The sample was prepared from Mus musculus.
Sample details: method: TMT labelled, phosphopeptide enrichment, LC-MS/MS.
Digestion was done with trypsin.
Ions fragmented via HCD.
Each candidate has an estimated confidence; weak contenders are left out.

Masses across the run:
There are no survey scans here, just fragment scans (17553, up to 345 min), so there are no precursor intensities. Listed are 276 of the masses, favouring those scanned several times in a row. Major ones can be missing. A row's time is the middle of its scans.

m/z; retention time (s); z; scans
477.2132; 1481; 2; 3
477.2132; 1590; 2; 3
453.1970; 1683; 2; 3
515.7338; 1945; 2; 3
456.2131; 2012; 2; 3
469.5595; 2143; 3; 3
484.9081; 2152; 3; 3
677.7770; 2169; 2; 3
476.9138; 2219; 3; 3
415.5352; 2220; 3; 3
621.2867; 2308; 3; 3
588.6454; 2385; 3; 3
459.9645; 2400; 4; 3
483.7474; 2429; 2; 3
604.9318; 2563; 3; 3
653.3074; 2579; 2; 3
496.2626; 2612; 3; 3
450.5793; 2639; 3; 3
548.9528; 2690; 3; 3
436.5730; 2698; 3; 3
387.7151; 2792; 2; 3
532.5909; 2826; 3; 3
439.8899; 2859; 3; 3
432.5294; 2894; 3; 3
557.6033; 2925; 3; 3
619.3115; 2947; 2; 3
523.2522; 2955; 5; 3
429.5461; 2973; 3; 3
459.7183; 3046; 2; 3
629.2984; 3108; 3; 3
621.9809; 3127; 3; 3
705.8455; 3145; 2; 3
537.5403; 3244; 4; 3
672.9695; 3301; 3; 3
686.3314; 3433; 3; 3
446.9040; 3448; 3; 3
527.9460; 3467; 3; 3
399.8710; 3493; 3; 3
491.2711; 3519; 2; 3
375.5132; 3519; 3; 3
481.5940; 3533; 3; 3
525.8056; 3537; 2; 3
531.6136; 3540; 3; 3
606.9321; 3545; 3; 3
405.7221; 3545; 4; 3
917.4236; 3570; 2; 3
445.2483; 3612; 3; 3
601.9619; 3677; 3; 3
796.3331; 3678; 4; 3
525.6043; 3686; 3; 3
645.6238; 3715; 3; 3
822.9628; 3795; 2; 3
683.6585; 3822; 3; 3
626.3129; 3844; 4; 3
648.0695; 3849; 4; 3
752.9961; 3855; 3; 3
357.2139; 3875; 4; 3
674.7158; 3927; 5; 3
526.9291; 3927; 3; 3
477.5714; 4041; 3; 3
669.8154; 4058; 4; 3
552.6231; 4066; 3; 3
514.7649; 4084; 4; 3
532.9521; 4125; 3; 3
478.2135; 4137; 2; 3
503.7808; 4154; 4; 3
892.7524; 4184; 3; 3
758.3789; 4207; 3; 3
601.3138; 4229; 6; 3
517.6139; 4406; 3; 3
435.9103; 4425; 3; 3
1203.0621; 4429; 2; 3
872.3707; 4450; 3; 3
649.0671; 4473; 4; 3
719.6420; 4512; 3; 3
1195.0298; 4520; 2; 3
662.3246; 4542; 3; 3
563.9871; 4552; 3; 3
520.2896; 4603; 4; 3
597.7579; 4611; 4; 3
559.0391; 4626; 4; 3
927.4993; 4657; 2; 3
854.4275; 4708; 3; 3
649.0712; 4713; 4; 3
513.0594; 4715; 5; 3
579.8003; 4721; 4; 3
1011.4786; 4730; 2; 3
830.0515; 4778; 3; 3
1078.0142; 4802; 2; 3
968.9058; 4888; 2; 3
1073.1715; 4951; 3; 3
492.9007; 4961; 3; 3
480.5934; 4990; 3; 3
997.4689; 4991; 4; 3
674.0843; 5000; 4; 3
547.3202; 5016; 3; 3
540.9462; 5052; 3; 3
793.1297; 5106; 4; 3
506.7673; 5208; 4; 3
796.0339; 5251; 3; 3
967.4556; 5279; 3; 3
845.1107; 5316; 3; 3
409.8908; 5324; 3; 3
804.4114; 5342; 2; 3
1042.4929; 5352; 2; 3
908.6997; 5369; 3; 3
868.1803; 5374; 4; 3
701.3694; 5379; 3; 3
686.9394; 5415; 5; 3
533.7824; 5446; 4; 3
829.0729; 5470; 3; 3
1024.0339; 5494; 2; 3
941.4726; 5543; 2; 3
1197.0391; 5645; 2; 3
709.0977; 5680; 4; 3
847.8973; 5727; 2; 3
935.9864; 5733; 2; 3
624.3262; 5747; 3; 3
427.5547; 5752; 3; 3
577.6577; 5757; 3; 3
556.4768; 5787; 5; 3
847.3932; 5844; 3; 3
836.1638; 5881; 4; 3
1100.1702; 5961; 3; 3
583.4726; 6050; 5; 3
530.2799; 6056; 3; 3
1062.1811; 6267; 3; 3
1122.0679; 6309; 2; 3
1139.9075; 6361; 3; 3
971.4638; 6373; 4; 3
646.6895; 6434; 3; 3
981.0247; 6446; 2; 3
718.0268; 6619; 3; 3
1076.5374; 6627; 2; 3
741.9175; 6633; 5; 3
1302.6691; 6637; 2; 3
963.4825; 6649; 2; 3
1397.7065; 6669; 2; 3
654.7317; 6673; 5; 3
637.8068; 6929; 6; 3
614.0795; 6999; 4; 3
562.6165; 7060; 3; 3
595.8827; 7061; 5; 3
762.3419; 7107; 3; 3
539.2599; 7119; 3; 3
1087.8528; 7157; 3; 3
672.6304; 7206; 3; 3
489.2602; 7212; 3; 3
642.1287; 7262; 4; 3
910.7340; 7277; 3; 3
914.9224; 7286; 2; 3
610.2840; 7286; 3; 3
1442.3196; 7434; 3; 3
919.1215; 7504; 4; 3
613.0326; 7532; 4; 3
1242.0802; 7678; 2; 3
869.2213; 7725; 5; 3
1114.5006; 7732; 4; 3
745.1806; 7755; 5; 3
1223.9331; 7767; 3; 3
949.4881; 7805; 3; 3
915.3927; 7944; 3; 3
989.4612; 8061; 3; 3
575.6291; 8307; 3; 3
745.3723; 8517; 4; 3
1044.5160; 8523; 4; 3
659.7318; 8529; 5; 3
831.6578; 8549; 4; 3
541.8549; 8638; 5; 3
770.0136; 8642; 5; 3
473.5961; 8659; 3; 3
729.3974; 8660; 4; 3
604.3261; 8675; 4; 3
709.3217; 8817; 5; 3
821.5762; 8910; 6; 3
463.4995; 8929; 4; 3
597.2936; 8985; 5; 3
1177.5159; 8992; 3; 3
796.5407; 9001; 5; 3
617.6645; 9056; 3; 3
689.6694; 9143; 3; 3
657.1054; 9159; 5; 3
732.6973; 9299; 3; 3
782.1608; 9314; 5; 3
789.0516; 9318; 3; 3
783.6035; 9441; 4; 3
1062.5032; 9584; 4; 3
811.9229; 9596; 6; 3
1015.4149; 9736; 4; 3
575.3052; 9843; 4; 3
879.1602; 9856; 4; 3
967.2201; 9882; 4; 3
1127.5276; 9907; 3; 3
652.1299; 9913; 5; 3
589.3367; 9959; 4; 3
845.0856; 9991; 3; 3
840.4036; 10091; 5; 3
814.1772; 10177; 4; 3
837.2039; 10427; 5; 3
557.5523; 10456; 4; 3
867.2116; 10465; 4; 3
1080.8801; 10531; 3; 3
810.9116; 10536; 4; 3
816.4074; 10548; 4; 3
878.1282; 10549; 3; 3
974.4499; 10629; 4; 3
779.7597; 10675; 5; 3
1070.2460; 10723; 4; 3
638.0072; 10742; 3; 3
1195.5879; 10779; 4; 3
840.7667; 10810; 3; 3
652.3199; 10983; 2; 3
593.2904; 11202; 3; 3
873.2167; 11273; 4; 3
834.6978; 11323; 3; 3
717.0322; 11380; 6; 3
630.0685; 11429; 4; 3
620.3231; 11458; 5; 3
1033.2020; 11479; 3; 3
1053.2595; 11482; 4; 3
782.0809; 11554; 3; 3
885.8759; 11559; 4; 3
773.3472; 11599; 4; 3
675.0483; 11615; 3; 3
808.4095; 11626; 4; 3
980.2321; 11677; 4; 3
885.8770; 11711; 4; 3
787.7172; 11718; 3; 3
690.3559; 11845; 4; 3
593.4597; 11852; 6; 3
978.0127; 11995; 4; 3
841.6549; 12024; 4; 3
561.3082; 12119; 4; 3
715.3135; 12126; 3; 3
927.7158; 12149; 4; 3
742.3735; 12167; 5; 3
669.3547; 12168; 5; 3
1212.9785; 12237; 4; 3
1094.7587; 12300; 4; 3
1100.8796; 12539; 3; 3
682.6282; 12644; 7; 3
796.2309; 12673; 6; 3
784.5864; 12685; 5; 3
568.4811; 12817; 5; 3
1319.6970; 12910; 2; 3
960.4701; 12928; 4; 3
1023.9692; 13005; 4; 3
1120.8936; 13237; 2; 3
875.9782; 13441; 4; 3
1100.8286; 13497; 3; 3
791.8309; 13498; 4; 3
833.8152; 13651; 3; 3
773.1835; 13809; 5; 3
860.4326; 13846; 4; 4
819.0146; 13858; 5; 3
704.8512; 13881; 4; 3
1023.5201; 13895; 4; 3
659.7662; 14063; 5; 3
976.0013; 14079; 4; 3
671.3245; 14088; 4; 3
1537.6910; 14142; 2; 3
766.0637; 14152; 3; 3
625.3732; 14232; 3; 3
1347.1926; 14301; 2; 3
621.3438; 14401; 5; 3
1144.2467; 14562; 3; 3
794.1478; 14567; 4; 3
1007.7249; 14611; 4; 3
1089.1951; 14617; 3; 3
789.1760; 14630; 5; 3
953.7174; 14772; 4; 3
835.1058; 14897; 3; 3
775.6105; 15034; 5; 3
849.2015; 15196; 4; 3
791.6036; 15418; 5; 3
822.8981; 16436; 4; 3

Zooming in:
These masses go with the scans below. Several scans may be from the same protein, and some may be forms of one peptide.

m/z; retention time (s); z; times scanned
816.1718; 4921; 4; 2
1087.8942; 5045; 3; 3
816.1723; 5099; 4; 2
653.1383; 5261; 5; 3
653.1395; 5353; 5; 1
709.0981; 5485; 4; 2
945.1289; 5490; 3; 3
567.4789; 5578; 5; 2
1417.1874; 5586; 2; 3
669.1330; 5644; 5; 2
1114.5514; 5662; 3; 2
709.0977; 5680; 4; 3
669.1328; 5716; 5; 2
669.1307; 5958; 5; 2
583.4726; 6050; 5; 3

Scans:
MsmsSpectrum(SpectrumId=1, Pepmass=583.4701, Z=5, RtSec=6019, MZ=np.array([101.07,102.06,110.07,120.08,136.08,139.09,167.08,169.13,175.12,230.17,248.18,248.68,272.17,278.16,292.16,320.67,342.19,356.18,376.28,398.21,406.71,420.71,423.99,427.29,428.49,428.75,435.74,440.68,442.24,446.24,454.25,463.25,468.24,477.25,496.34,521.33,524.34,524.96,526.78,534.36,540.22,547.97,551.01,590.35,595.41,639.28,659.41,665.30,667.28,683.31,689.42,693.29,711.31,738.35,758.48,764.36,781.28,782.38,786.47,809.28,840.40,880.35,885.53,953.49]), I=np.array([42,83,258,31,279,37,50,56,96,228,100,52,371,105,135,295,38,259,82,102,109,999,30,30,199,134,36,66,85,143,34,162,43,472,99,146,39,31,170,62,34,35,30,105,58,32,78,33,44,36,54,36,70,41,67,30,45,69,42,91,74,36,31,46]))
Leading candidate: [TMT6plex]-TDHGAEIVYK[TMT6plex]S[Phospho]PVVS[Phospho]GDTS[Phospho]PR - 0.85; or [TMT6plex]-TDHGAEIVY[Phospho]K[TMT6plex]SPVVS[Phospho]GDTS[Phospho]PR - 0.05
Source protein: Microtubule-associated protein tau (Mapt, P10637)
Ions assigned (first sequence):
imm. E: 102.06
imm. H: 110.07
imm. Y: 136.08
y1: 175.12
intact tag: 230.17
y2: 272.17
b3++: 292.16
b4++: 320.67
b5++: 356.18
b6++: 420.71
y8-H3PO4++: 440.68
y4-H3PO4: 442.24
b2: 446.24
b7-H2O++: 468.24
b7++: 477.25
int YK[TMT6plex]: 521.33
b10+++: 524.96
b8++: 526.78
y4: 540.22
y7-H3PO4: 781.28
b6: 840.40
y8-H3PO4: 880.35
b7: 953.49

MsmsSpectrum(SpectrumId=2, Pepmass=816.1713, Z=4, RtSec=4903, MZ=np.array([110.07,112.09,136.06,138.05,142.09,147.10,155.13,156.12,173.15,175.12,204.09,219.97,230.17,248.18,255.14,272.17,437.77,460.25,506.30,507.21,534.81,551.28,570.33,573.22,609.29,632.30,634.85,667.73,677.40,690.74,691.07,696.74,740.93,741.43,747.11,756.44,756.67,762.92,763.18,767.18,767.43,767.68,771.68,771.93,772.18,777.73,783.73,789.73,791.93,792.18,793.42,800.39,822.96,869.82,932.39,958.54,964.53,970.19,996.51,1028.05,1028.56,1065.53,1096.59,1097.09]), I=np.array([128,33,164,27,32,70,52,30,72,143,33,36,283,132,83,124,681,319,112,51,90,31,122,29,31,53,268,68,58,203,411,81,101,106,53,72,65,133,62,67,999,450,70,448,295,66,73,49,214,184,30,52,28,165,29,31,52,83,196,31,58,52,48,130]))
Leading candidate: [TMT6plex]-AK[TMT6plex]TDHGAEIVYK[TMT6plex]S[Phospho]PVVS[Phospho]GDTSPR - 0.85; or [TMT6plex]-AK[TMT6plex]TDHGAEIVY[Phospho]K[TMT6plex]SPVVS[Phospho]GDTSPR - 0.15
Source protein: Microtubule-associated protein tau (Mapt, P10637)
Ions assigned (first sequence):
imm. H: 110.07
imm. R-NH3: 112.09
y1: 175.12
intact tag: 230.17
y2-NH3: 255.14
y2: 272.17
b4++: 437.77
y4: 460.25
b5++: 506.30
b6++: 534.81
b7++: 570.33
y6: 632.30
b8++: 634.85
b12+++: 667.73
b10++: 740.93
b10++ M+1: 741.43
y8-H3PO4: 800.39
y10-H3PO4: 996.51

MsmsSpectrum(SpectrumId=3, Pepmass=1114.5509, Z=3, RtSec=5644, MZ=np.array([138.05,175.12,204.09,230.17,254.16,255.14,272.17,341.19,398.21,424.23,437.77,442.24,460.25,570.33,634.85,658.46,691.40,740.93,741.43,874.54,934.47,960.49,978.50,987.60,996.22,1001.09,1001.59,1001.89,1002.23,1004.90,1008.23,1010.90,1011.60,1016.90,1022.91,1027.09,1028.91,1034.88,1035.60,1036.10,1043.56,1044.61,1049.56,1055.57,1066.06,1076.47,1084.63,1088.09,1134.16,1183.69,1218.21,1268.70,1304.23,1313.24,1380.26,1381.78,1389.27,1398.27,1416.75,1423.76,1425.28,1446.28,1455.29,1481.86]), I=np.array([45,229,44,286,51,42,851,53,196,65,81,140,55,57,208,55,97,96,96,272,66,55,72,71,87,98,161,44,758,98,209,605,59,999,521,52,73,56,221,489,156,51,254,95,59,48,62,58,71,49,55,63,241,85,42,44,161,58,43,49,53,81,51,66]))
Compared with scan 2, this peptide measures about 79.97 Da heavier. Recurring here: scan 2's b4++, b7++, b8++, b10++, y1 and y2.
Leading candidate: [TMT6plex]-AK[TMT6plex]TDHGAEIVYK[TMT6plex]S[Phospho]PVVS[Phospho]GDTS[Phospho]PR - 0.98
Source protein: Microtubule-associated protein tau (Mapt, P10637)
Ions assigned:
y1: 175.12
intact tag: 230.17
y2-H2O: 254.16
y2-NH3: 255.14
y2: 272.17
y3-H3PO4: 341.19
b4++: 437.77
y4-H3PO4: 442.24
b7++: 570.33
b8++: 634.85
b2: 658.46
b9++: 691.40
b10++: 740.93
b10++ M+1: 741.43
b4: 874.54
b12++: 1001.09
b12++ M+1: 1001.59
b5: 1011.60
b13-H3PO4++: 1035.60
b13-H3PO4++ M+1: 1036.10
y10-H3PO4: 1076.47
b8: 1268.70
b9: 1381.78

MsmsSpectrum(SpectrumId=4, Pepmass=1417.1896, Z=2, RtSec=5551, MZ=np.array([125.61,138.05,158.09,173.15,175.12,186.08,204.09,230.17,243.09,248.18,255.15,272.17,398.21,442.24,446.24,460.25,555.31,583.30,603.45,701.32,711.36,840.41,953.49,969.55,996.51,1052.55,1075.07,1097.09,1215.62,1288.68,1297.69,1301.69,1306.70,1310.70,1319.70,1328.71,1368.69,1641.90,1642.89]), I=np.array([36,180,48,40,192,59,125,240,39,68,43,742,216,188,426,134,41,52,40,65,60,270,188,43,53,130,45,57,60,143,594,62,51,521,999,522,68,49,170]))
Compared with scan 1, the neutral mass is about 79.95 Da lighter. Recurring here: scan 1's b2, b6, b7, y1 and y2.
Leading candidate: [TMT6plex]-TDHGAEIVYK[TMT6plex]S[Phospho]PVVSGDTS[Phospho]PR - 0.70; or [TMT6plex]-TDHGAEIVYK[TMT6plex]S[Phospho]PVVS[Phospho]GDTSPR - 0.25
Source protein: Microtubule-associated protein tau (Mapt, P10637)
Ions assigned (first sequence):
y1-NH3: 158.09
y1: 175.12
intact tag: 230.17
y2-NH3: 255.15
y2: 272.17
y4-H3PO4: 442.24
b2: 446.24
a3: 555.31
b3: 583.30
y7-H3PO4: 701.32
b5: 711.36
b6: 840.41
b7: 953.49
y10-H3PO4: 996.51
b8: 1052.55
b9: 1215.62
b11-H3PO4: 1641.90

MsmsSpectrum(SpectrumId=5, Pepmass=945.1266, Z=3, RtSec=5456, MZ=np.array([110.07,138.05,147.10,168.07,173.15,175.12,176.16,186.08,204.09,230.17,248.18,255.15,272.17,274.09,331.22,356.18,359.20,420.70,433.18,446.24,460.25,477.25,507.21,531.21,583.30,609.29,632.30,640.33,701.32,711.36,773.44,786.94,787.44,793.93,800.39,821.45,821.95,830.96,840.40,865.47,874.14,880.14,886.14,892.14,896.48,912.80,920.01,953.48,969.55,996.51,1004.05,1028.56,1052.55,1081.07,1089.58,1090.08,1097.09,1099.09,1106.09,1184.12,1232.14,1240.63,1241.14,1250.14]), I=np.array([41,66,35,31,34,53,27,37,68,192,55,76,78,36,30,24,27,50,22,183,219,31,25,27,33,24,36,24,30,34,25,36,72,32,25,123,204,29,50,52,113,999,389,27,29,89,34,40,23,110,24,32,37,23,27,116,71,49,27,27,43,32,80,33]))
Relative to scan 1, this peptide measures about 79.96 Da lighter. The peaks in common include that scan's b2, b5++, b6, b6++, b7, b7++, y1 and y2. Shifted by that mass: scan 1's y4 to 460.25.
Leading candidate: [TMT6plex]-TDHGAEIVYK[TMT6plex]S[Phospho]PVVS[Phospho]GDTSPR - 0.99
Source protein: Microtubule-associated protein tau (Mapt, P10637)
Ions assigned:
imm. H: 110.07
y1: 175.12
intact tag: 230.17
y2-NH3: 255.15
y2: 272.17
b1: 331.22
b5++: 356.18
y3: 359.20
b6++: 420.70
b2: 446.24
y4: 460.25
b7++: 477.25
b3: 583.30
y6: 632.30
b4: 640.33
y7-H3PO4: 701.32
b5: 711.36
b10++: 786.94
y8-H3PO4: 800.39
b11-H3PO4++: 821.45
b11-H3PO4++ M+1: 821.95
b6: 840.40
b7: 953.48
y10-H3PO4: 996.51
b8: 1052.55

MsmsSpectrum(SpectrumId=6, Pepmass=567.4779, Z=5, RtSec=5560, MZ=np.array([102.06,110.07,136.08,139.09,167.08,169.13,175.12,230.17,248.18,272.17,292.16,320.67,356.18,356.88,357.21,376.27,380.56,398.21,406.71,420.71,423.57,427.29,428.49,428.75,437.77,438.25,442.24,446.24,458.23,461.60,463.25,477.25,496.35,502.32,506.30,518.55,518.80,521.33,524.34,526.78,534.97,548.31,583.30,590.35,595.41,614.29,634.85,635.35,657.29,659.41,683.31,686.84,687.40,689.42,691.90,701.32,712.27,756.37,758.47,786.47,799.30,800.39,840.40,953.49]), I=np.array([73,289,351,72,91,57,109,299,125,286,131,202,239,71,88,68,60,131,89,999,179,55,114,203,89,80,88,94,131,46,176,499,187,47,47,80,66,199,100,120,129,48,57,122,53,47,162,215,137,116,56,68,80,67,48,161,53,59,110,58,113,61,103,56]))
The same neutral mass as scan 5, at another charge, but 2 min later. A modification may sit on another residue here, which would move the fragments between the two sites. Recurring here: scan 5's b3, b5++, b6, b6++, b7, b7++, y1 and y2.
Leading candidate: [TMT6plex]-TDHGAEIVYK[TMT6plex]S[Phospho]PVVSGDTS[Phospho]PR - 0.70; or [TMT6plex]-TDHGAEIVY[Phospho]K[TMT6plex]SPVVSGDTS[Phospho]PR - 0.15; or [TMT6plex]-TDHGAEIVYK[TMT6plex]S[Phospho]PVVSGDT[Phospho]SPR - 0.15
Source protein: Microtubule-associated protein tau (Mapt, P10637)
Ions assigned (first sequence):
imm. E: 102.06
imm. H: 110.07
imm. Y: 136.08
y1: 175.12
intact tag: 230.17
y2: 272.17
b3++: 292.16
b4++: 320.67
b5++: 356.18
b6++: 420.71
y4-H3PO4: 442.24
b2: 446.24
b7++: 477.25
int YK[TMT6plex]: 521.33
b8++: 526.78
b3: 583.30
y6-H3PO4: 614.29
y7-H3PO4: 701.32
y6: 712.27
y7: 799.30
y8-H3PO4: 800.39
b6: 840.40
b7: 953.49

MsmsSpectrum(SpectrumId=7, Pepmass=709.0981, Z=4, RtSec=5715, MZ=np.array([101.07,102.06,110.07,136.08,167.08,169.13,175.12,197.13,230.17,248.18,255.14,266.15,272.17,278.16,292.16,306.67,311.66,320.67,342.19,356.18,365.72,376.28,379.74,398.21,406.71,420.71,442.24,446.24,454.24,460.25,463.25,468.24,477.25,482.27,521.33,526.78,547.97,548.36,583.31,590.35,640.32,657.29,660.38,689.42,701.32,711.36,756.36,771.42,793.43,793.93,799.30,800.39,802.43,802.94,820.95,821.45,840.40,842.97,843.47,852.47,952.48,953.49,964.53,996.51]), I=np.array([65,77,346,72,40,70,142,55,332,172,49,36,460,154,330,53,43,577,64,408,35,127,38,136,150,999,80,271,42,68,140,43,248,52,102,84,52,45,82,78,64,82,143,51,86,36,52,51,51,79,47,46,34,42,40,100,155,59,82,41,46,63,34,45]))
The same neutral mass as scan 5, in a different charge state, but 4 min later. A modification may sit on another residue here, which would move the fragments between the two sites. Recurring here: that scan's b5, b5++, b6, b6++, b7, b7++, y1 and y2.
Leading candidate: [TMT6plex]-TDHGAEIVYK[TMT6plex]S[Phospho]PVVSGDTS[Phospho]PR - 0.60; or [TMT6plex]-TDHGAEIVYK[TMT6plex]S[Phospho]PVVS[Phospho]GDTSPR - 0.35
Source protein: Microtubule-associated protein tau (Mapt, P10637)
Ions assigned (first sequence):
imm. E: 102.06
imm. H: 110.07
imm. Y: 136.08
int PV-CO: 169.13
y1: 175.12
int PV: 197.13
intact tag: 230.17
y2-NH3: 255.14
y2: 272.17
b3++: 292.16
b4-H2O++: 311.66
b4++: 320.67
b5++: 356.18
b6++: 420.71
y4-H3PO4: 442.24
b2: 446.24
b7-H2O++: 468.24
b7++: 477.25
int YK[TMT6plex]: 521.33
b8++: 526.78
b3: 583.31
b4: 640.32
y7-H3PO4: 701.32
b5: 711.36
y7: 799.30
y8-H3PO4: 800.39
b11-H3PO4++: 821.45
b6: 840.40
b7: 953.49
y10-H3PO4: 996.51

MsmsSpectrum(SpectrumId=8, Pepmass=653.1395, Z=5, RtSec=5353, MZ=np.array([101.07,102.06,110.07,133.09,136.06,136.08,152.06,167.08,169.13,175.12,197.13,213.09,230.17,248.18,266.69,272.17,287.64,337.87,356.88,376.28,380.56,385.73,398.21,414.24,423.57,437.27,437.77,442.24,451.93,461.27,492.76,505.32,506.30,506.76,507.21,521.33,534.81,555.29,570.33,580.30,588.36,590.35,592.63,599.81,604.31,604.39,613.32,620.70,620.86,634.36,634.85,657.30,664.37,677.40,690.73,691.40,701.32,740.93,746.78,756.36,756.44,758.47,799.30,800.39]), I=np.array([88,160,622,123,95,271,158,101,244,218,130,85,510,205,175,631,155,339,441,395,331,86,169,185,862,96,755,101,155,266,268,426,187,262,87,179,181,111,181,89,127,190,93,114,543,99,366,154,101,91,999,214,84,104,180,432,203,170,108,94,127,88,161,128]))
The same neutral mass as scan 2, at another charge, but 7 min later. A modification may sit on another residue here, which would move the fragments between the two sites. Recurring here: that scan's b4++, b5++, b6++, b7++, b8++, b10++, y1 and y2.
Leading candidate: [TMT6plex]-AK[TMT6plex]TDHGAEIVYK[TMT6plex]S[Phospho]PVVSGDTS[Phospho]PR - 0.65; or [TMT6plex]-AK[TMT6plex]TDHGAEIVY[Phospho]K[TMT6plex]SPVVSGDTS[Phospho]PR - 0.20; or [TMT6plex]-AK[TMT6plex]TDHGAEIVYK[TMT6plex]S[Phospho]PVVSGDT[Phospho]SPR - 0.10
Source protein: Microtubule-associated protein tau (Mapt, P10637)
Ions assigned (first sequence):
imm. E: 102.06
imm. H: 110.07
imm. Y: 136.08
int PV-CO: 169.13
y1: 175.12
int PV: 197.13
intact tag: 230.17
y2: 272.17
b5+++: 337.87
b6+++: 356.88
b7+++: 380.56
b8+++: 423.57
b4++: 437.77
y4-H3PO4: 442.24
b9+++: 461.27
b5++: 506.30
int YK[TMT6plex]: 521.33
b6++: 534.81
b7++: 570.33
b8++: 634.85
b9++: 691.40
y7-H3PO4: 701.32
b10++: 740.93
y7: 799.30
y8-H3PO4: 800.39

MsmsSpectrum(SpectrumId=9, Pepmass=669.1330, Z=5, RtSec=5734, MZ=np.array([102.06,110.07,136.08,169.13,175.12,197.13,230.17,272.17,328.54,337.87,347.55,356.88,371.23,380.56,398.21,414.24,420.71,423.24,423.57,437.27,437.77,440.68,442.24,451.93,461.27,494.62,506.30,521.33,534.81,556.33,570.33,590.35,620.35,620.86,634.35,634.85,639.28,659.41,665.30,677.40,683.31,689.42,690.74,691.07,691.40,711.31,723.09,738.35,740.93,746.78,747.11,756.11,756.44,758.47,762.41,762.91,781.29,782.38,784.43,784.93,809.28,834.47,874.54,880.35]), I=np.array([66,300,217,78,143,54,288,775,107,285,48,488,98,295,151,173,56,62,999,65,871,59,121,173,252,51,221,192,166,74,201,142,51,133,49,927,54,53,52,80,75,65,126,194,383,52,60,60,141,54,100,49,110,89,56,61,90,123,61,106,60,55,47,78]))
The same neutral mass as scan 3, at another charge. Recurring here: scan 3's b4, b4++, b7++, b8++, b9++, b10++, y1 and y2.
Leading candidate: [TMT6plex]-AK[TMT6plex]TDHGAEIVYK[TMT6plex]S[Phospho]PVVS[Phospho]GDTS[Phospho]PR - 0.80; or [TMT6plex]-AK[TMT6plex]TDHGAEIVY[Phospho]K[TMT6plex]SPVVS[Phospho]GDTS[Phospho]PR - 0.10; or [TMT6plex]-AK[TMT6plex]TDHGAEIVYK[TMT6plex]S[Phospho]PVVS[Phospho]GDT[Phospho]SPR - 0.05
Source protein: Microtubule-associated protein tau (Mapt, P10637)
Ions assigned (first sequence):
imm. E: 102.06
imm. H: 110.07
imm. Y: 136.08
int PV-CO: 169.13
y1: 175.12
int PV: 197.13
intact tag: 230.17
y2: 272.17
b5+++: 337.87
b6+++: 356.88
b7+++: 380.56
b8+++: 423.57
b4++: 437.77
y8-H3PO4++: 440.68
y4-H3PO4: 442.24
b9+++: 461.27
b5++: 506.30
int YK[TMT6plex]: 521.33
b6++: 534.81
b7++: 570.33
b8++: 634.85
b9++: 691.40
b10++: 740.93
y7-H3PO4: 781.29
b4: 874.54
y8-H3PO4: 880.35

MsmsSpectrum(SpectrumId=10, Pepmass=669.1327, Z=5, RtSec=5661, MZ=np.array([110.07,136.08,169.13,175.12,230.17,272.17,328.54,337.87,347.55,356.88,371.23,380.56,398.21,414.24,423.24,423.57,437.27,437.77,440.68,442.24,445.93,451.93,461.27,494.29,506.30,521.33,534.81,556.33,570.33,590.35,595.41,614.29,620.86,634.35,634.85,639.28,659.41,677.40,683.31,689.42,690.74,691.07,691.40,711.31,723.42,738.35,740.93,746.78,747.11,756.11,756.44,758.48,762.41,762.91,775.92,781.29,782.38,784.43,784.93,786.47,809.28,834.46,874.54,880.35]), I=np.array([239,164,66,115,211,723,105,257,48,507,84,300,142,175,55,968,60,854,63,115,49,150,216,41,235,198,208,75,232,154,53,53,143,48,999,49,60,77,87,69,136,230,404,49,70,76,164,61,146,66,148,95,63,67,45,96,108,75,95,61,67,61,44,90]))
The same neutral mass as scan 3, in a different charge state and at about the same time. The peaks in common include that scan's b4, b4++, b7++, b8++, b9++, b10++, y1 and y2.
Leading candidate: [TMT6plex]-AK[TMT6plex]TDHGAEIVYK[TMT6plex]S[Phospho]PVVS[Phospho]GDTS[Phospho]PR - 0.80; or [TMT6plex]-AK[TMT6plex]TDHGAEIVY[Phospho]K[TMT6plex]SPVVS[Phospho]GDTS[Phospho]PR - 0.10; or [TMT6plex]-AK[TMT6plex]TDHGAEIVYK[TMT6plex]S[Phospho]PVVS[Phospho]GDT[Phospho]SPR - 0.05
Source protein: Microtubule-associated protein tau (Mapt, P10637)
Ions assigned (first sequence):
imm. H: 110.07
imm. Y: 136.08
y1: 175.12
intact tag: 230.17
y2: 272.17
b5+++: 337.87
b6+++: 356.88
b7+++: 380.56
b8+++: 423.57
b4++: 437.77
y8-H3PO4++: 440.68
y4-H3PO4: 442.24
b9+++: 461.27
b10+++: 494.29
b5++: 506.30
int YK[TMT6plex]: 521.33
b6++: 534.81
b7++: 570.33
y6-H3PO4: 614.29
b8++: 634.85
b9++: 691.40
b10++: 740.93
y7-H3PO4: 781.29
b4: 874.54
y8-H3PO4: 880.35

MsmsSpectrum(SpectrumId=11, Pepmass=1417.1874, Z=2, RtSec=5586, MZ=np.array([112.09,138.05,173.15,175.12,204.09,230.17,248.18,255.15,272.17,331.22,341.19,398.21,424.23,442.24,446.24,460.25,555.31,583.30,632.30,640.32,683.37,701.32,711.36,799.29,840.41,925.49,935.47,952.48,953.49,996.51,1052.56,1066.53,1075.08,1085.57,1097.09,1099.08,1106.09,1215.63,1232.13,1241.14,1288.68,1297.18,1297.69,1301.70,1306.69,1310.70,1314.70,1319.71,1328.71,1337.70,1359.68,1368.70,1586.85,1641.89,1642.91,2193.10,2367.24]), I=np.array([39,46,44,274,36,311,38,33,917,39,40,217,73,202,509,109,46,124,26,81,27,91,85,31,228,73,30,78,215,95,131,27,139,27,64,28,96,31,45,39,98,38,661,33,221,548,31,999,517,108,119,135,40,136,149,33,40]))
The same neutral mass as scan 5, at another charge, but 2 min later. A modification may sit on another residue here, which would move the fragments between the two sites. Recurring here: that scan's b3, b4, b5, b6, b7, b8, y1 and y2.
Leading candidate: [TMT6plex]-TDHGAEIVYK[TMT6plex]S[Phospho]PVVSGDTS[Phospho]PR - 0.60; or [TMT6plex]-TDHGAEIVYK[TMT6plex]S[Phospho]PVVS[Phospho]GDTSPR - 0.40
Source protein: Microtubule-associated protein tau (Mapt, P10637)
Ions assigned (first sequence):
imm. R-NH3: 112.09
y1: 175.12
intact tag: 230.17
y2-NH3: 255.15
y2: 272.17
b1: 331.22
y3-H3PO4: 341.19
y4-H3PO4: 442.24
b2: 446.24
a3: 555.31
b3: 583.30
b4: 640.32
a5: 683.37
y7-H3PO4: 701.32
b5: 711.36
y7: 799.29
b6: 840.41
a7: 925.49
b7-H2O: 935.47
b7: 953.49
y10-H3PO4: 996.51
b8: 1052.56
b9: 1215.63
b11-H3PO4: 1641.89

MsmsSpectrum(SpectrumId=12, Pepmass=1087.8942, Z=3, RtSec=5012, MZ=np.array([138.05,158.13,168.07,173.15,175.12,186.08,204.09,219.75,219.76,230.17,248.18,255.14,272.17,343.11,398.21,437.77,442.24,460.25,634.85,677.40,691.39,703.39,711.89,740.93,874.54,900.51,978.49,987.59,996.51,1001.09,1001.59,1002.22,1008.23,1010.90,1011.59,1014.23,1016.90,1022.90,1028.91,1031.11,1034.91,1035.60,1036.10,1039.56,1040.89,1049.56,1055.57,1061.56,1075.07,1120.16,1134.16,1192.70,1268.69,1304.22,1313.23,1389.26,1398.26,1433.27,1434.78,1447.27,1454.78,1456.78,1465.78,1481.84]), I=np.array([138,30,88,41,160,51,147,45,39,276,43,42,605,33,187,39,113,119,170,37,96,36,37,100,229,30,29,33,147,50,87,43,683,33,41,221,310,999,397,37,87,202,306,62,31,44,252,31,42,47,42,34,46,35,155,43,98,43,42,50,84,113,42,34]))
Same neutral mass as scan 2, in a different charge state, but 2 min later. A modification may sit on another residue here, which would move the fragments between the two sites. Shared peaks include that scan's b4++, b8++, b10++, y1 and y2.
Leading candidate: [TMT6plex]-AK[TMT6plex]TDHGAEIVYK[TMT6plex]S[Phospho]PVVSGDTS[Phospho]PR - 0.55; or [TMT6plex]-AK[TMT6plex]TDHGAEIVYK[TMT6plex]S[Phospho]PVVS[Phospho]GDTSPR - 0.45
Source protein: Microtubule-associated protein tau (Mapt, P10637)
Ions assigned (first sequence):
y1: 175.12
intact tag: 230.17
y2-NH3: 255.14
y2: 272.17
b4++: 437.77
y4-H3PO4: 442.24
b8++: 634.85
b9++: 691.39
b10++: 740.93
b4: 874.54
y10-H3PO4: 996.51
b12++: 1001.09
b12++ M+1: 1001.59
b5: 1011.59
b13-H3PO4++: 1035.60
b13-H3PO4++ M+1: 1036.10
b8: 1268.69
b18++: 1304.22

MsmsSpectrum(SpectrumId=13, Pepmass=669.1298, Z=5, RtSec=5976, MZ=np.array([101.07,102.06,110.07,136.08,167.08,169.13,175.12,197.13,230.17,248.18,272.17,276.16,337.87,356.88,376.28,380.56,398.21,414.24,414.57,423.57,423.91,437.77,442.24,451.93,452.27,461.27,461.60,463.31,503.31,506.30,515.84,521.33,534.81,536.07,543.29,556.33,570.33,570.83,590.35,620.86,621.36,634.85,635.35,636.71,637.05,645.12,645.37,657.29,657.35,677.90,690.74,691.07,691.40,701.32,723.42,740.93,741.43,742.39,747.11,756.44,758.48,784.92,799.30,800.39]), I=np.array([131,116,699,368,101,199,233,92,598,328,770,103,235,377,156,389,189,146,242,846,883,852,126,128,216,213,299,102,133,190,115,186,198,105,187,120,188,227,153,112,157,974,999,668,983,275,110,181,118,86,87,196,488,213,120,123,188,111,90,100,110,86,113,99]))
The same neutral mass as scan 3, in a different charge state, but 6 min later. A modification may sit on another residue here, which would move the fragments between the two sites. The peaks in common include that scan's b4++, b7++, b8++, b9++, b10++, y1 and y2.
Leading candidate: [TMT6plex]-AK[TMT6plex]TDHGAEIVY[Phospho]K[TMT6plex]S[Phospho]PVVSGDTS[Phospho]PR - 0.85; or [TMT6plex]-AK[TMT6plex]TDHGAEIVY[Phospho]K[TMT6plex]S[Phospho]PVVSGDT[Phospho]SPR - 0.10
Source protein: Microtubule-associated protein tau (Mapt, P10637)
Ions assigned (first sequence):
imm. E: 102.06
imm. H: 110.07
imm. Y: 136.08
int PV-CO: 169.13
y1: 175.12
int PV: 197.13
intact tag: 230.17
y2: 272.17
b5+++: 337.87
b6+++: 356.88
b7+++: 380.56
b8+++: 423.57
b8+++ M+1: 423.91
b4++: 437.77
y4-H3PO4: 442.24
b9+++: 461.27
b9+++ M+1: 461.60
b5++: 506.30
b6++: 534.81
b7++: 570.33
b7++ M+1: 570.83
b8++: 634.85
b8++ M+1: 635.35
b9++: 691.40
y7-H3PO4: 701.32
b10++: 740.93
b10++ M+1: 741.43
y7: 799.30
y8-H3PO4: 800.39

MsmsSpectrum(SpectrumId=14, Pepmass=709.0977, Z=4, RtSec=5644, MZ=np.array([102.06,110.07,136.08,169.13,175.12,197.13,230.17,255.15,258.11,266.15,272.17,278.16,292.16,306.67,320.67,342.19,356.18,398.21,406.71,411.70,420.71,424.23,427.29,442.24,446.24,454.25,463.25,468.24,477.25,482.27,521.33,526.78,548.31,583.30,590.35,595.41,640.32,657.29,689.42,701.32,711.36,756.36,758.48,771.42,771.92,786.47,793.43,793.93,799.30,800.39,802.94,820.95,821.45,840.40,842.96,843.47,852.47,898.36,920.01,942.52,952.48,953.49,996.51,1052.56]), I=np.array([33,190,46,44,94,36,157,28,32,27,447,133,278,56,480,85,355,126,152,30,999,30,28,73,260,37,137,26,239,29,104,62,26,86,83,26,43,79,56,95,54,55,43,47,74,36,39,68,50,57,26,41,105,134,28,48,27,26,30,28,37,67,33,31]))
Same neutral mass as scan 5, at another charge, but 3 min later. A modification may sit on another residue here, which would move the fragments between the two sites. The peaks in common include scan 5's b5++, b6, b6++, b7, b7++, b8, y1 and y2.
Leading candidate: [TMT6plex]-TDHGAEIVYK[TMT6plex]S[Phospho]PVVSGDTS[Phospho]PR - 0.90; or [TMT6plex]-TDHGAEIVYK[TMT6plex]S[Phospho]PVVSGDT[Phospho]SPR - 0.05
Source protein: Microtubule-associated protein tau (Mapt, P10637)
Ions assigned (first sequence):
imm. E: 102.06
imm. H: 110.07
imm. Y: 136.08
int PV-CO: 169.13
y1: 175.12
int PV: 197.13
intact tag: 230.17
y2-NH3: 255.15
int GAE: 258.11
y2: 272.17
b3++: 292.16
b4++: 320.67
b5++: 356.18
b6-H2O++: 411.70
b6++: 420.71
y4-H3PO4: 442.24
b2: 446.24
b7-H2O++: 468.24
b7++: 477.25
int YK[TMT6plex]: 521.33
b8++: 526.78
b3: 583.30
b4: 640.32
y7-H3PO4: 701.32
b5: 711.36
y7: 799.30
y8-H3PO4: 800.39
b11-H3PO4++: 821.45
b6: 840.40
y8: 898.36
b7: 953.49
y10-H3PO4: 996.51
b8: 1052.56

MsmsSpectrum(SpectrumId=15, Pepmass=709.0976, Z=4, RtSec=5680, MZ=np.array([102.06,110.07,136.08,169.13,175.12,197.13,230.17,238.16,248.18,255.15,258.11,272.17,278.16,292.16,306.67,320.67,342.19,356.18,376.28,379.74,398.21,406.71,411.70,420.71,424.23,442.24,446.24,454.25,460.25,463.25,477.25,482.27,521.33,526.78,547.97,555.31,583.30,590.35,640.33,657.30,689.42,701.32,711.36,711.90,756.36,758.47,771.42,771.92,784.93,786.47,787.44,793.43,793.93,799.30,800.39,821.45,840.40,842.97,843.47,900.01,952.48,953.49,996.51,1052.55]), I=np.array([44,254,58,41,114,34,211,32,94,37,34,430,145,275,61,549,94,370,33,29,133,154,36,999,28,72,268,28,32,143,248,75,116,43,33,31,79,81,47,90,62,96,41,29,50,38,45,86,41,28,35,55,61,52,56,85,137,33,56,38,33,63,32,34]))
Same precursor as scan 14. Recurring here: that scan's b6++, b7, b7++, b8, b8++, y1, y2 and y7.
Leading candidate: [TMT6plex]-TDHGAEIVYK[TMT6plex]S[Phospho]PVVSGDTS[Phospho]PR - 0.75; or [TMT6plex]-TDHGAEIVYK[TMT6plex]S[Phospho]PVVS[Phospho]GDTSPR - 0.20
Source protein: Microtubule-associated protein tau (Mapt, P10637)
Ions assigned (first sequence):
imm. E: 102.06
imm. H: 110.07
imm. Y: 136.08
int PV-CO: 169.13
y1: 175.12
int PV: 197.13
intact tag: 230.17
y2-NH3: 255.15
int GAE: 258.11
y2: 272.17
b3++: 292.16
b4++: 320.67
b5++: 356.18
b6-H2O++: 411.70
b6++: 420.71
y4-H3PO4: 442.24
b2: 446.24
b7++: 477.25
int YK[TMT6plex]: 521.33
b8++: 526.78
a3: 555.31
b3: 583.30
b4: 640.33
y7-H3PO4: 701.32
b5: 711.36
y7: 799.30
y8-H3PO4: 800.39
b11-H3PO4++: 821.45
b6: 840.40
b7: 953.49
y10-H3PO4: 996.51
b8: 1052.55

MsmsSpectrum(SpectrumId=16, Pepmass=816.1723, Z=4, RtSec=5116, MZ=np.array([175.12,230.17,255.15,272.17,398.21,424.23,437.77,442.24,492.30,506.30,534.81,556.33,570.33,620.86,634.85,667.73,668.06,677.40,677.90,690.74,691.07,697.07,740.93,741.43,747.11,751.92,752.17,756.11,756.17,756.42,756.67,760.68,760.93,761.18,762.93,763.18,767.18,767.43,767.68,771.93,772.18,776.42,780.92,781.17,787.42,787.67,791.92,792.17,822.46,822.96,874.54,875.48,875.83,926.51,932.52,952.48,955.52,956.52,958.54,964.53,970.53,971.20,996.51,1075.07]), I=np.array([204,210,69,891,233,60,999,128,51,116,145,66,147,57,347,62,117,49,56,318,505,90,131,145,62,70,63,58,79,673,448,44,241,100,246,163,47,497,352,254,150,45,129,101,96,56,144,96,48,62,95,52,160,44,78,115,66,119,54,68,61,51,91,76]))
The same precursor as scan 2, but 4 min later. A modification may sit on another residue here, which would move the fragments between the two sites. Shared peaks include scan 2's b5++, b6++, b7++, b8++, b10++, b12+++, y1 and y2.
Leading candidate: [TMT6plex]-AK[TMT6plex]TDHGAEIVYK[TMT6plex]S[Phospho]PVVSGDTS[Phospho]PR - 0.75; or [TMT6plex]-AK[TMT6plex]TDHGAEIVY[Phospho]K[TMT6plex]SPVVSGDTS[Phospho]PR - 0.10; or [TMT6plex]-AK[TMT6plex]TDHGAEIVYK[TMT6plex]SPVVS[Phospho]GDTS[Phospho]PR - 0.05
Source protein: Microtubule-associated protein tau (Mapt, P10637)
Ions assigned (first sequence):
y1: 175.12
intact tag: 230.17
y2-NH3: 255.15
y2: 272.17
b4++: 437.77
y4-H3PO4: 442.24
b5++: 506.30
b6++: 534.81
b7++: 570.33
b8++: 634.85
b12+++: 667.73
b12+++ M+1: 668.06
b10++: 740.93
b10++ M+1: 741.43
b11++: 822.46
b11++ M+1: 822.96
b4: 874.54
y10-H3PO4: 996.51

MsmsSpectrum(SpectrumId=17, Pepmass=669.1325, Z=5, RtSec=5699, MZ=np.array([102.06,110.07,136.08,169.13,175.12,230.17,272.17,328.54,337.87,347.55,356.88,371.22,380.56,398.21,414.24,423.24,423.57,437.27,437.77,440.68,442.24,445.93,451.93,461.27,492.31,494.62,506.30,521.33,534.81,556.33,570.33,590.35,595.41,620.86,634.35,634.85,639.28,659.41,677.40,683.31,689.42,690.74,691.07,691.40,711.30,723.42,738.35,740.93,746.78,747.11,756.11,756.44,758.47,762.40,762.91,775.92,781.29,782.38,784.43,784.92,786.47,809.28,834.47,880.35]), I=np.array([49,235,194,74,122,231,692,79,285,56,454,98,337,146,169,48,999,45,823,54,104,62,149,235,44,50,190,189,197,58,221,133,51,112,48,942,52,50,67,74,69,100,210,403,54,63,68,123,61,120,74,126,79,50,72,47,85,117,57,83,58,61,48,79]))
Same neutral mass as scan 3, at another charge. Recurring here: that scan's b4++, b7++, b8++, b9++, b10++, y1 and y2.
Leading candidate: [TMT6plex]-AK[TMT6plex]TDHGAEIVYK[TMT6plex]S[Phospho]PVVS[Phospho]GDTS[Phospho]PR - 0.80; or [TMT6plex]-AK[TMT6plex]TDHGAEIVY[Phospho]K[TMT6plex]SPVVS[Phospho]GDTS[Phospho]PR - 0.10; or [TMT6plex]-AK[TMT6plex]TDHGAEIVYK[TMT6plex]S[Phospho]PVVS[Phospho]GDT[Phospho]SPR - 0.05
Source protein: Microtubule-associated protein tau (Mapt, P10637)
Ions assigned (first sequence):
imm. E: 102.06
imm. H: 110.07
imm. Y: 136.08
y1: 175.12
intact tag: 230.17
y2: 272.17
b5+++: 337.87
b6+++: 356.88
b7+++: 380.56
b8+++: 423.57
b4++: 437.77
y8-H3PO4++: 440.68
y4-H3PO4: 442.24
b9+++: 461.27
b5++: 506.30
int YK[TMT6plex]: 521.33
b6++: 534.81
b7++: 570.33
b8++: 634.85
b9++: 691.40
b10++: 740.93
y7-H3PO4: 781.29
y8-H3PO4: 880.35

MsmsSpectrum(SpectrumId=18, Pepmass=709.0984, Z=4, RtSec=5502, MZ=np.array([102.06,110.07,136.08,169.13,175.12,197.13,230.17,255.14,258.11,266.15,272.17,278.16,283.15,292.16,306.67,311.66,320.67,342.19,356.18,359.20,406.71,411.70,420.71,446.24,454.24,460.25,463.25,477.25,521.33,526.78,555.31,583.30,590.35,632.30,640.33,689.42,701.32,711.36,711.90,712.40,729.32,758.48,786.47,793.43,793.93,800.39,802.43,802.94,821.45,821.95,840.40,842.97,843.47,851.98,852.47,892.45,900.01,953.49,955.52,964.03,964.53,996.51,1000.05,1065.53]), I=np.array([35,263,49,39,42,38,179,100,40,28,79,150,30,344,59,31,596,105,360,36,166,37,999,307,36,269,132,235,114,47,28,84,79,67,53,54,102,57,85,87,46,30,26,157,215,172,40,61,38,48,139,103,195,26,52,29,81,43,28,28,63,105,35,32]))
Same precursor as scan 14, but 2 min earlier. A modification may sit on another residue here, which would move the fragments between the two sites. Shared peaks include scan 14's b5++, b6, b6++, b7, b7++, b8++, y1 and y2.
Leading candidate: [TMT6plex]-TDHGAEIVYK[TMT6plex]S[Phospho]PVVS[Phospho]GDTSPR - 0.95
Source protein: Microtubule-associated protein tau (Mapt, P10637)
Ions assigned:
imm. E: 102.06
imm. H: 110.07
imm. Y: 136.08
int PV-CO: 169.13
y1: 175.12
int PV: 197.13
intact tag: 230.17
y2-NH3: 255.14
int GAE: 258.11
y2: 272.17
b3-H2O++: 283.15
b3++: 292.16
b4-H2O++: 311.66
b4++: 320.67
b5++: 356.18
y3: 359.20
b6-H2O++: 411.70
b6++: 420.71
b2: 446.24
y4: 460.25
b7++: 477.25
int YK[TMT6plex]: 521.33
b8++: 526.78
a3: 555.31
b3: 583.30
y6: 632.30
b4: 640.33
y7-H3PO4: 701.32
b5: 711.36
y8-H3PO4: 800.39
b11-H3PO4++: 821.45
b11-H3PO4++ M+1: 821.95
b6: 840.40
b7: 953.49
y10-H3PO4: 996.51

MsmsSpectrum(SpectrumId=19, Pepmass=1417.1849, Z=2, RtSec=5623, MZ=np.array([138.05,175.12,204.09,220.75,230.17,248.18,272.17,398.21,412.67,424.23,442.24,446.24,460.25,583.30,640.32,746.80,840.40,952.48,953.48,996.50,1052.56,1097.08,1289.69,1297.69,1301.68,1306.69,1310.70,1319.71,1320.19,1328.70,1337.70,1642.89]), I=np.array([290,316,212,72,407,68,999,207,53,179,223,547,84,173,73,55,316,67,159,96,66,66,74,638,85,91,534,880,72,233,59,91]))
Same neutral mass as scan 5, at another charge, but 3 min later. A modification may sit on another residue here, which would move the fragments between the two sites. Shared peaks include that scan's b2, b3, b4, b6, b7, b8, y1 and y2.
Leading candidate: [TMT6plex]-TDHGAEIVYK[TMT6plex]S[Phospho]PVVSGDTS[Phospho]PR - 0.75; or [TMT6plex]-TDHGAEIVYK[TMT6plex]S[Phospho]PVVS[Phospho]GDTSPR - 0.05; or [TMT6plex]-TDHGAEIVY[Phospho]K[TMT6plex]SPVVSGDTS[Phospho]PR - 0.05
Source protein: Microtubule-associated protein tau (Mapt, P10637)
Ions assigned (first sequence):
y1: 175.12
intact tag: 230.17
y2: 272.17
y4-H3PO4: 442.24
b2: 446.24
b3: 583.30
b4: 640.32
b6: 840.40
b7: 953.48
y10-H3PO4: 996.50
b8: 1052.56

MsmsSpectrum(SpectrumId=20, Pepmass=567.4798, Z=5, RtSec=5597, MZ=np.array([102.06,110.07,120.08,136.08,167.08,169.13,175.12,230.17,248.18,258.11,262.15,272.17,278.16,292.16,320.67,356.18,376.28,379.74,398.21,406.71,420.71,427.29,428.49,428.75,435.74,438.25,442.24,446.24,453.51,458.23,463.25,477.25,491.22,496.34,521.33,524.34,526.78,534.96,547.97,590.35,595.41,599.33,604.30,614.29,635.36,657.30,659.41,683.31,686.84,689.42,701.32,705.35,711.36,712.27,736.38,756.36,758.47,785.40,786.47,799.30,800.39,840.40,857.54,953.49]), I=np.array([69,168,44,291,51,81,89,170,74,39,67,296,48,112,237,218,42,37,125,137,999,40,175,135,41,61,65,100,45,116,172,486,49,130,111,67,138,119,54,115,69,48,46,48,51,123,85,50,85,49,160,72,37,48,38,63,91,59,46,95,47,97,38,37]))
The same neutral mass as scan 14, at another charge. Recurring here: that scan's b6, b6++, b7, b7++, b8++, y1, y2 and y7.
Leading candidate: [TMT6plex]-TDHGAEIVYK[TMT6plex]S[Phospho]PVVSGDTS[Phospho]PR - 0.75; or [TMT6plex]-TDHGAEIVYK[TMT6plex]S[Phospho]PVVSGDT[Phospho]SPR - 0.10; or [TMT6plex]-TDHGAEIVY[Phospho]K[TMT6plex]SPVVSGDTS[Phospho]PR - 0.10
Source protein: Microtubule-associated protein tau (Mapt, P10637)
Ions assigned (first sequence):
imm. E: 102.06
imm. H: 110.07
imm. Y: 136.08
y1: 175.12
intact tag: 230.17
int GAE: 258.11
y2: 272.17
b3++: 292.16
b4++: 320.67
b5++: 356.18
b6++: 420.71
y4-H3PO4: 442.24
b2: 446.24
b7++: 477.25
int YK[TMT6plex]: 521.33
b8++: 526.78
y6-H3PO4: 614.29
y7-H3PO4: 701.32
b5: 711.36
y6: 712.27
y7: 799.30
y8-H3PO4: 800.39
b6: 840.40
b7: 953.49

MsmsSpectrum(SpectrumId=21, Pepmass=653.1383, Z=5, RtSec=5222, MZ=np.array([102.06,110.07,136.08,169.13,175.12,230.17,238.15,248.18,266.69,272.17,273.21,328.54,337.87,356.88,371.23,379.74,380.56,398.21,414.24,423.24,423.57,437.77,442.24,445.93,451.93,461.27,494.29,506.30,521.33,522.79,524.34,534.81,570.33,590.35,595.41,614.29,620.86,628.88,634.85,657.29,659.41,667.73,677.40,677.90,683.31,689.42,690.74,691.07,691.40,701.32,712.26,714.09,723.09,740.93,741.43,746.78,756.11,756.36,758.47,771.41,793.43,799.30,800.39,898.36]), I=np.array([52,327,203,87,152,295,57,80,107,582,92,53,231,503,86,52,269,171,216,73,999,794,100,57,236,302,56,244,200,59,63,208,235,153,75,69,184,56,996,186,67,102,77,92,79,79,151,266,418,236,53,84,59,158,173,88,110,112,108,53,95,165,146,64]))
The same neutral mass as scan 2, at another charge, but 5 min later. A modification may sit on another residue here, which would move the fragments between the two sites. Shared peaks include that scan's b5++, b6++, b7++, b8++, b10++, b12+++, y1 and y2.
Leading candidate: [TMT6plex]-AK[TMT6plex]TDHGAEIVYK[TMT6plex]S[Phospho]PVVSGDTS[Phospho]PR - 0.75; or [TMT6plex]-AK[TMT6plex]TDHGAEIVY[Phospho]K[TMT6plex]SPVVSGDTS[Phospho]PR - 0.10; or [TMT6plex]-AK[TMT6plex]TDHGAEIVYK[TMT6plex]S[Phospho]PVVSGDT[Phospho]SPR - 0.05
Source protein: Microtubule-associated protein tau (Mapt, P10637)
Ions assigned (first sequence):
imm. E: 102.06
imm. H: 110.07
imm. Y: 136.08
y1: 175.12
intact tag: 230.17
y2: 272.17
a1: 273.21
b5+++: 337.87
b6+++: 356.88
b7+++: 380.56
b8+++: 423.57
b4++: 437.77
y4-H3PO4: 442.24
b9+++: 461.27
b10+++: 494.29
b5++: 506.30
int YK[TMT6plex]: 521.33
b6++: 534.81
b7++: 570.33
y6-H3PO4: 614.29
b8++: 634.85
b12+++: 667.73
b9++: 691.40
y7-H3PO4: 701.32
y6: 712.26
b10++: 740.93
b10++ M+1: 741.43
y7: 799.30
y8-H3PO4: 800.39
y8: 898.36

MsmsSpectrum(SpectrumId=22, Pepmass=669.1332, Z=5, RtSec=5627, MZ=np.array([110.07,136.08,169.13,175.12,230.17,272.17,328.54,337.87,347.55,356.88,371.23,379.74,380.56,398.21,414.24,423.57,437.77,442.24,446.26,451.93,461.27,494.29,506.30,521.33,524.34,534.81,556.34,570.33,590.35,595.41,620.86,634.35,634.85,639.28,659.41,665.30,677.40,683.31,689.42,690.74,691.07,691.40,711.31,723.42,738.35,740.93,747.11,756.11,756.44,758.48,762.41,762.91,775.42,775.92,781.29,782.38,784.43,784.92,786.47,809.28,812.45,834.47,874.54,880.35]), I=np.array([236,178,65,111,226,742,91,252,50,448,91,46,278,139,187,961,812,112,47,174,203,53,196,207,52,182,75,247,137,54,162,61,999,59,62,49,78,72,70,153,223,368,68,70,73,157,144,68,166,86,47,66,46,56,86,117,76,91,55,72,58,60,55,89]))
Same neutral mass as scan 3, in a different charge state and at about the same time. Recurring here: that scan's b4, b4++, b7++, b8++, b9++, b10++, y1 and y2.
Leading candidate: [TMT6plex]-AK[TMT6plex]TDHGAEIVYK[TMT6plex]S[Phospho]PVVS[Phospho]GDTS[Phospho]PR - 0.70; or [TMT6plex]-AK[TMT6plex]TDHGAEIVY[Phospho]K[TMT6plex]SPVVS[Phospho]GDTS[Phospho]PR - 0.10; or [TMT6plex]-AK[TMT6plex]TDHGAEIVYK[TMT6plex]S[Phospho]PVVS[Phospho]GDT[Phospho]SPR - 0.05
Source protein: Microtubule-associated protein tau (Mapt, P10637)
Ions assigned (first sequence):
imm. H: 110.07
imm. Y: 136.08
y1: 175.12
intact tag: 230.17
y2: 272.17
b5+++: 337.87
b6+++: 356.88
b7+++: 380.56
b8+++: 423.57
b4++: 437.77
y4-H3PO4: 442.24
b9+++: 461.27
b10+++: 494.29
b5++: 506.30
int YK[TMT6plex]: 521.33
b6++: 534.81
b7++: 570.33
b8++: 634.85
b9++: 691.40
b10++: 740.93
y7-H3PO4: 781.29
b4: 874.54
y8-H3PO4: 880.35

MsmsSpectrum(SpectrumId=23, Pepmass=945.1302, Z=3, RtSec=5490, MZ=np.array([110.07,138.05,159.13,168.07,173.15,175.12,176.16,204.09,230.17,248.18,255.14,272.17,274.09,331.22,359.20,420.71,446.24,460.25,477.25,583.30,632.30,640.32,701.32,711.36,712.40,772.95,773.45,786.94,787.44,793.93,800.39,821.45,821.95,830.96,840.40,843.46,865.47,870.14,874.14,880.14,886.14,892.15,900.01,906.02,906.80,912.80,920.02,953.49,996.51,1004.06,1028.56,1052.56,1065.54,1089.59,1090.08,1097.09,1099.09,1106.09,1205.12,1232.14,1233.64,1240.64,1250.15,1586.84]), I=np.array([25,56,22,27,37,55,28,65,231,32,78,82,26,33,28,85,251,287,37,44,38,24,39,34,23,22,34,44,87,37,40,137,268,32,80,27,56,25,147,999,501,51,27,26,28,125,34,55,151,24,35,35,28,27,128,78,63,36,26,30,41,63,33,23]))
Same neutral mass as scan 18, in a different charge state and at about the same time. The peaks in common include that scan's b6++, b7, b7++, y1, y2, y3, y4 and y6.
Leading candidate: [TMT6plex]-TDHGAEIVYK[TMT6plex]S[Phospho]PVVS[Phospho]GDTSPR - 0.99
Source protein: Microtubule-associated protein tau (Mapt, P10637)
Ions assigned:
imm. H: 110.07
y1: 175.12
intact tag: 230.17
y2-NH3: 255.14
y2: 272.17
b1: 331.22
y3: 359.20
b6++: 420.71
b2: 446.24
y4: 460.25
b7++: 477.25
b3: 583.30
y6: 632.30
b4: 640.32
y7-H3PO4: 701.32
b5: 711.36
b10++: 786.94
y8-H3PO4: 800.39
b11-H3PO4++: 821.45
b11-H3PO4++ M+1: 821.95
b6: 840.40
b7: 953.49
y10-H3PO4: 996.51
b8: 1052.56

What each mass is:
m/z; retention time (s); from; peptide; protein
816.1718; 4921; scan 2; [TMT6plex]-AK[TMT6plex]TDHGAEIVYK[TMT6plex]S[Phospho]PVVS[Phospho]GDTSPR (site uncertain); Mapt
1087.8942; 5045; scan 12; [TMT6plex]-AK[TMT6plex]TDHGAEIVYK[TMT6plex]S[Phospho]PVVSGDTS[Phospho]PR (site uncertain); Mapt
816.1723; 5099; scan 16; [TMT6plex]-AK[TMT6plex]TDHGAEIVYK[TMT6plex]S[Phospho]PVVSGDTS[Phospho]PR (site uncertain); Mapt
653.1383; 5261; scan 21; [TMT6plex]-AK[TMT6plex]TDHGAEIVYK[TMT6plex]S[Phospho]PVVSGDTS[Phospho]PR (site uncertain); Mapt
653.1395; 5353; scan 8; [TMT6plex]-AK[TMT6plex]TDHGAEIVYK[TMT6plex]S[Phospho]PVVSGDTS[Phospho]PR (site uncertain); Mapt
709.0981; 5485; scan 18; [TMT6plex]-TDHGAEIVYK[TMT6plex]S[Phospho]PVVS[Phospho]GDTSPR; Mapt
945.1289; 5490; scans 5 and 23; [TMT6plex]-TDHGAEIVYK[TMT6plex]S[Phospho]PVVS[Phospho]GDTSPR; Mapt
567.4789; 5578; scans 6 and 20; [TMT6plex]-TDHGAEIVYK[TMT6plex]S[Phospho]PVVSGDTS[Phospho]PR (site uncertain); Mapt
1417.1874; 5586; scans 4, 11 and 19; [TMT6plex]-TDHGAEIVYK[TMT6plex]S[Phospho]PVVSGDTS[Phospho]PR (site uncertain); Mapt
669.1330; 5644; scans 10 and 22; [TMT6plex]-AK[TMT6plex]TDHGAEIVYK[TMT6plex]S[Phospho]PVVS[Phospho]GDTS[Phospho]PR (site uncertain); Mapt
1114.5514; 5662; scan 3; [TMT6plex]-AK[TMT6plex]TDHGAEIVYK[TMT6plex]S[Phospho]PVVS[Phospho]GDTS[Phospho]PR; Mapt
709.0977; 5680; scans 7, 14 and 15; [TMT6plex]-TDHGAEIVYK[TMT6plex]S[Phospho]PVVSGDTS[Phospho]PR (site uncertain); Mapt
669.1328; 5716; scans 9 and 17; [TMT6plex]-AK[TMT6plex]TDHGAEIVYK[TMT6plex]S[Phospho]PVVS[Phospho]GDTS[Phospho]PR (site uncertain); Mapt
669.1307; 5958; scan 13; [TMT6plex]-AK[TMT6plex]TDHGAEIVY[Phospho]K[TMT6plex]S[Phospho]PVVSGDTS[Phospho]PR (site uncertain); Mapt
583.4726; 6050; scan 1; [TMT6plex]-TDHGAEIVYK[TMT6plex]S[Phospho]PVVS[Phospho]GDTS[Phospho]PR (site uncertain); Mapt

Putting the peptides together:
- Scans 1, 2, 3, 4, 5, 6, 7, 8, 9, 10, 11, 12, 13, 14, 15, 16, 17, 18, 19, 20, 21, 22 and 23: 2 peptides of Microtubule-associated protein tau (Mapt, P10637). These scans cover residues 676-698 of its 733 residues.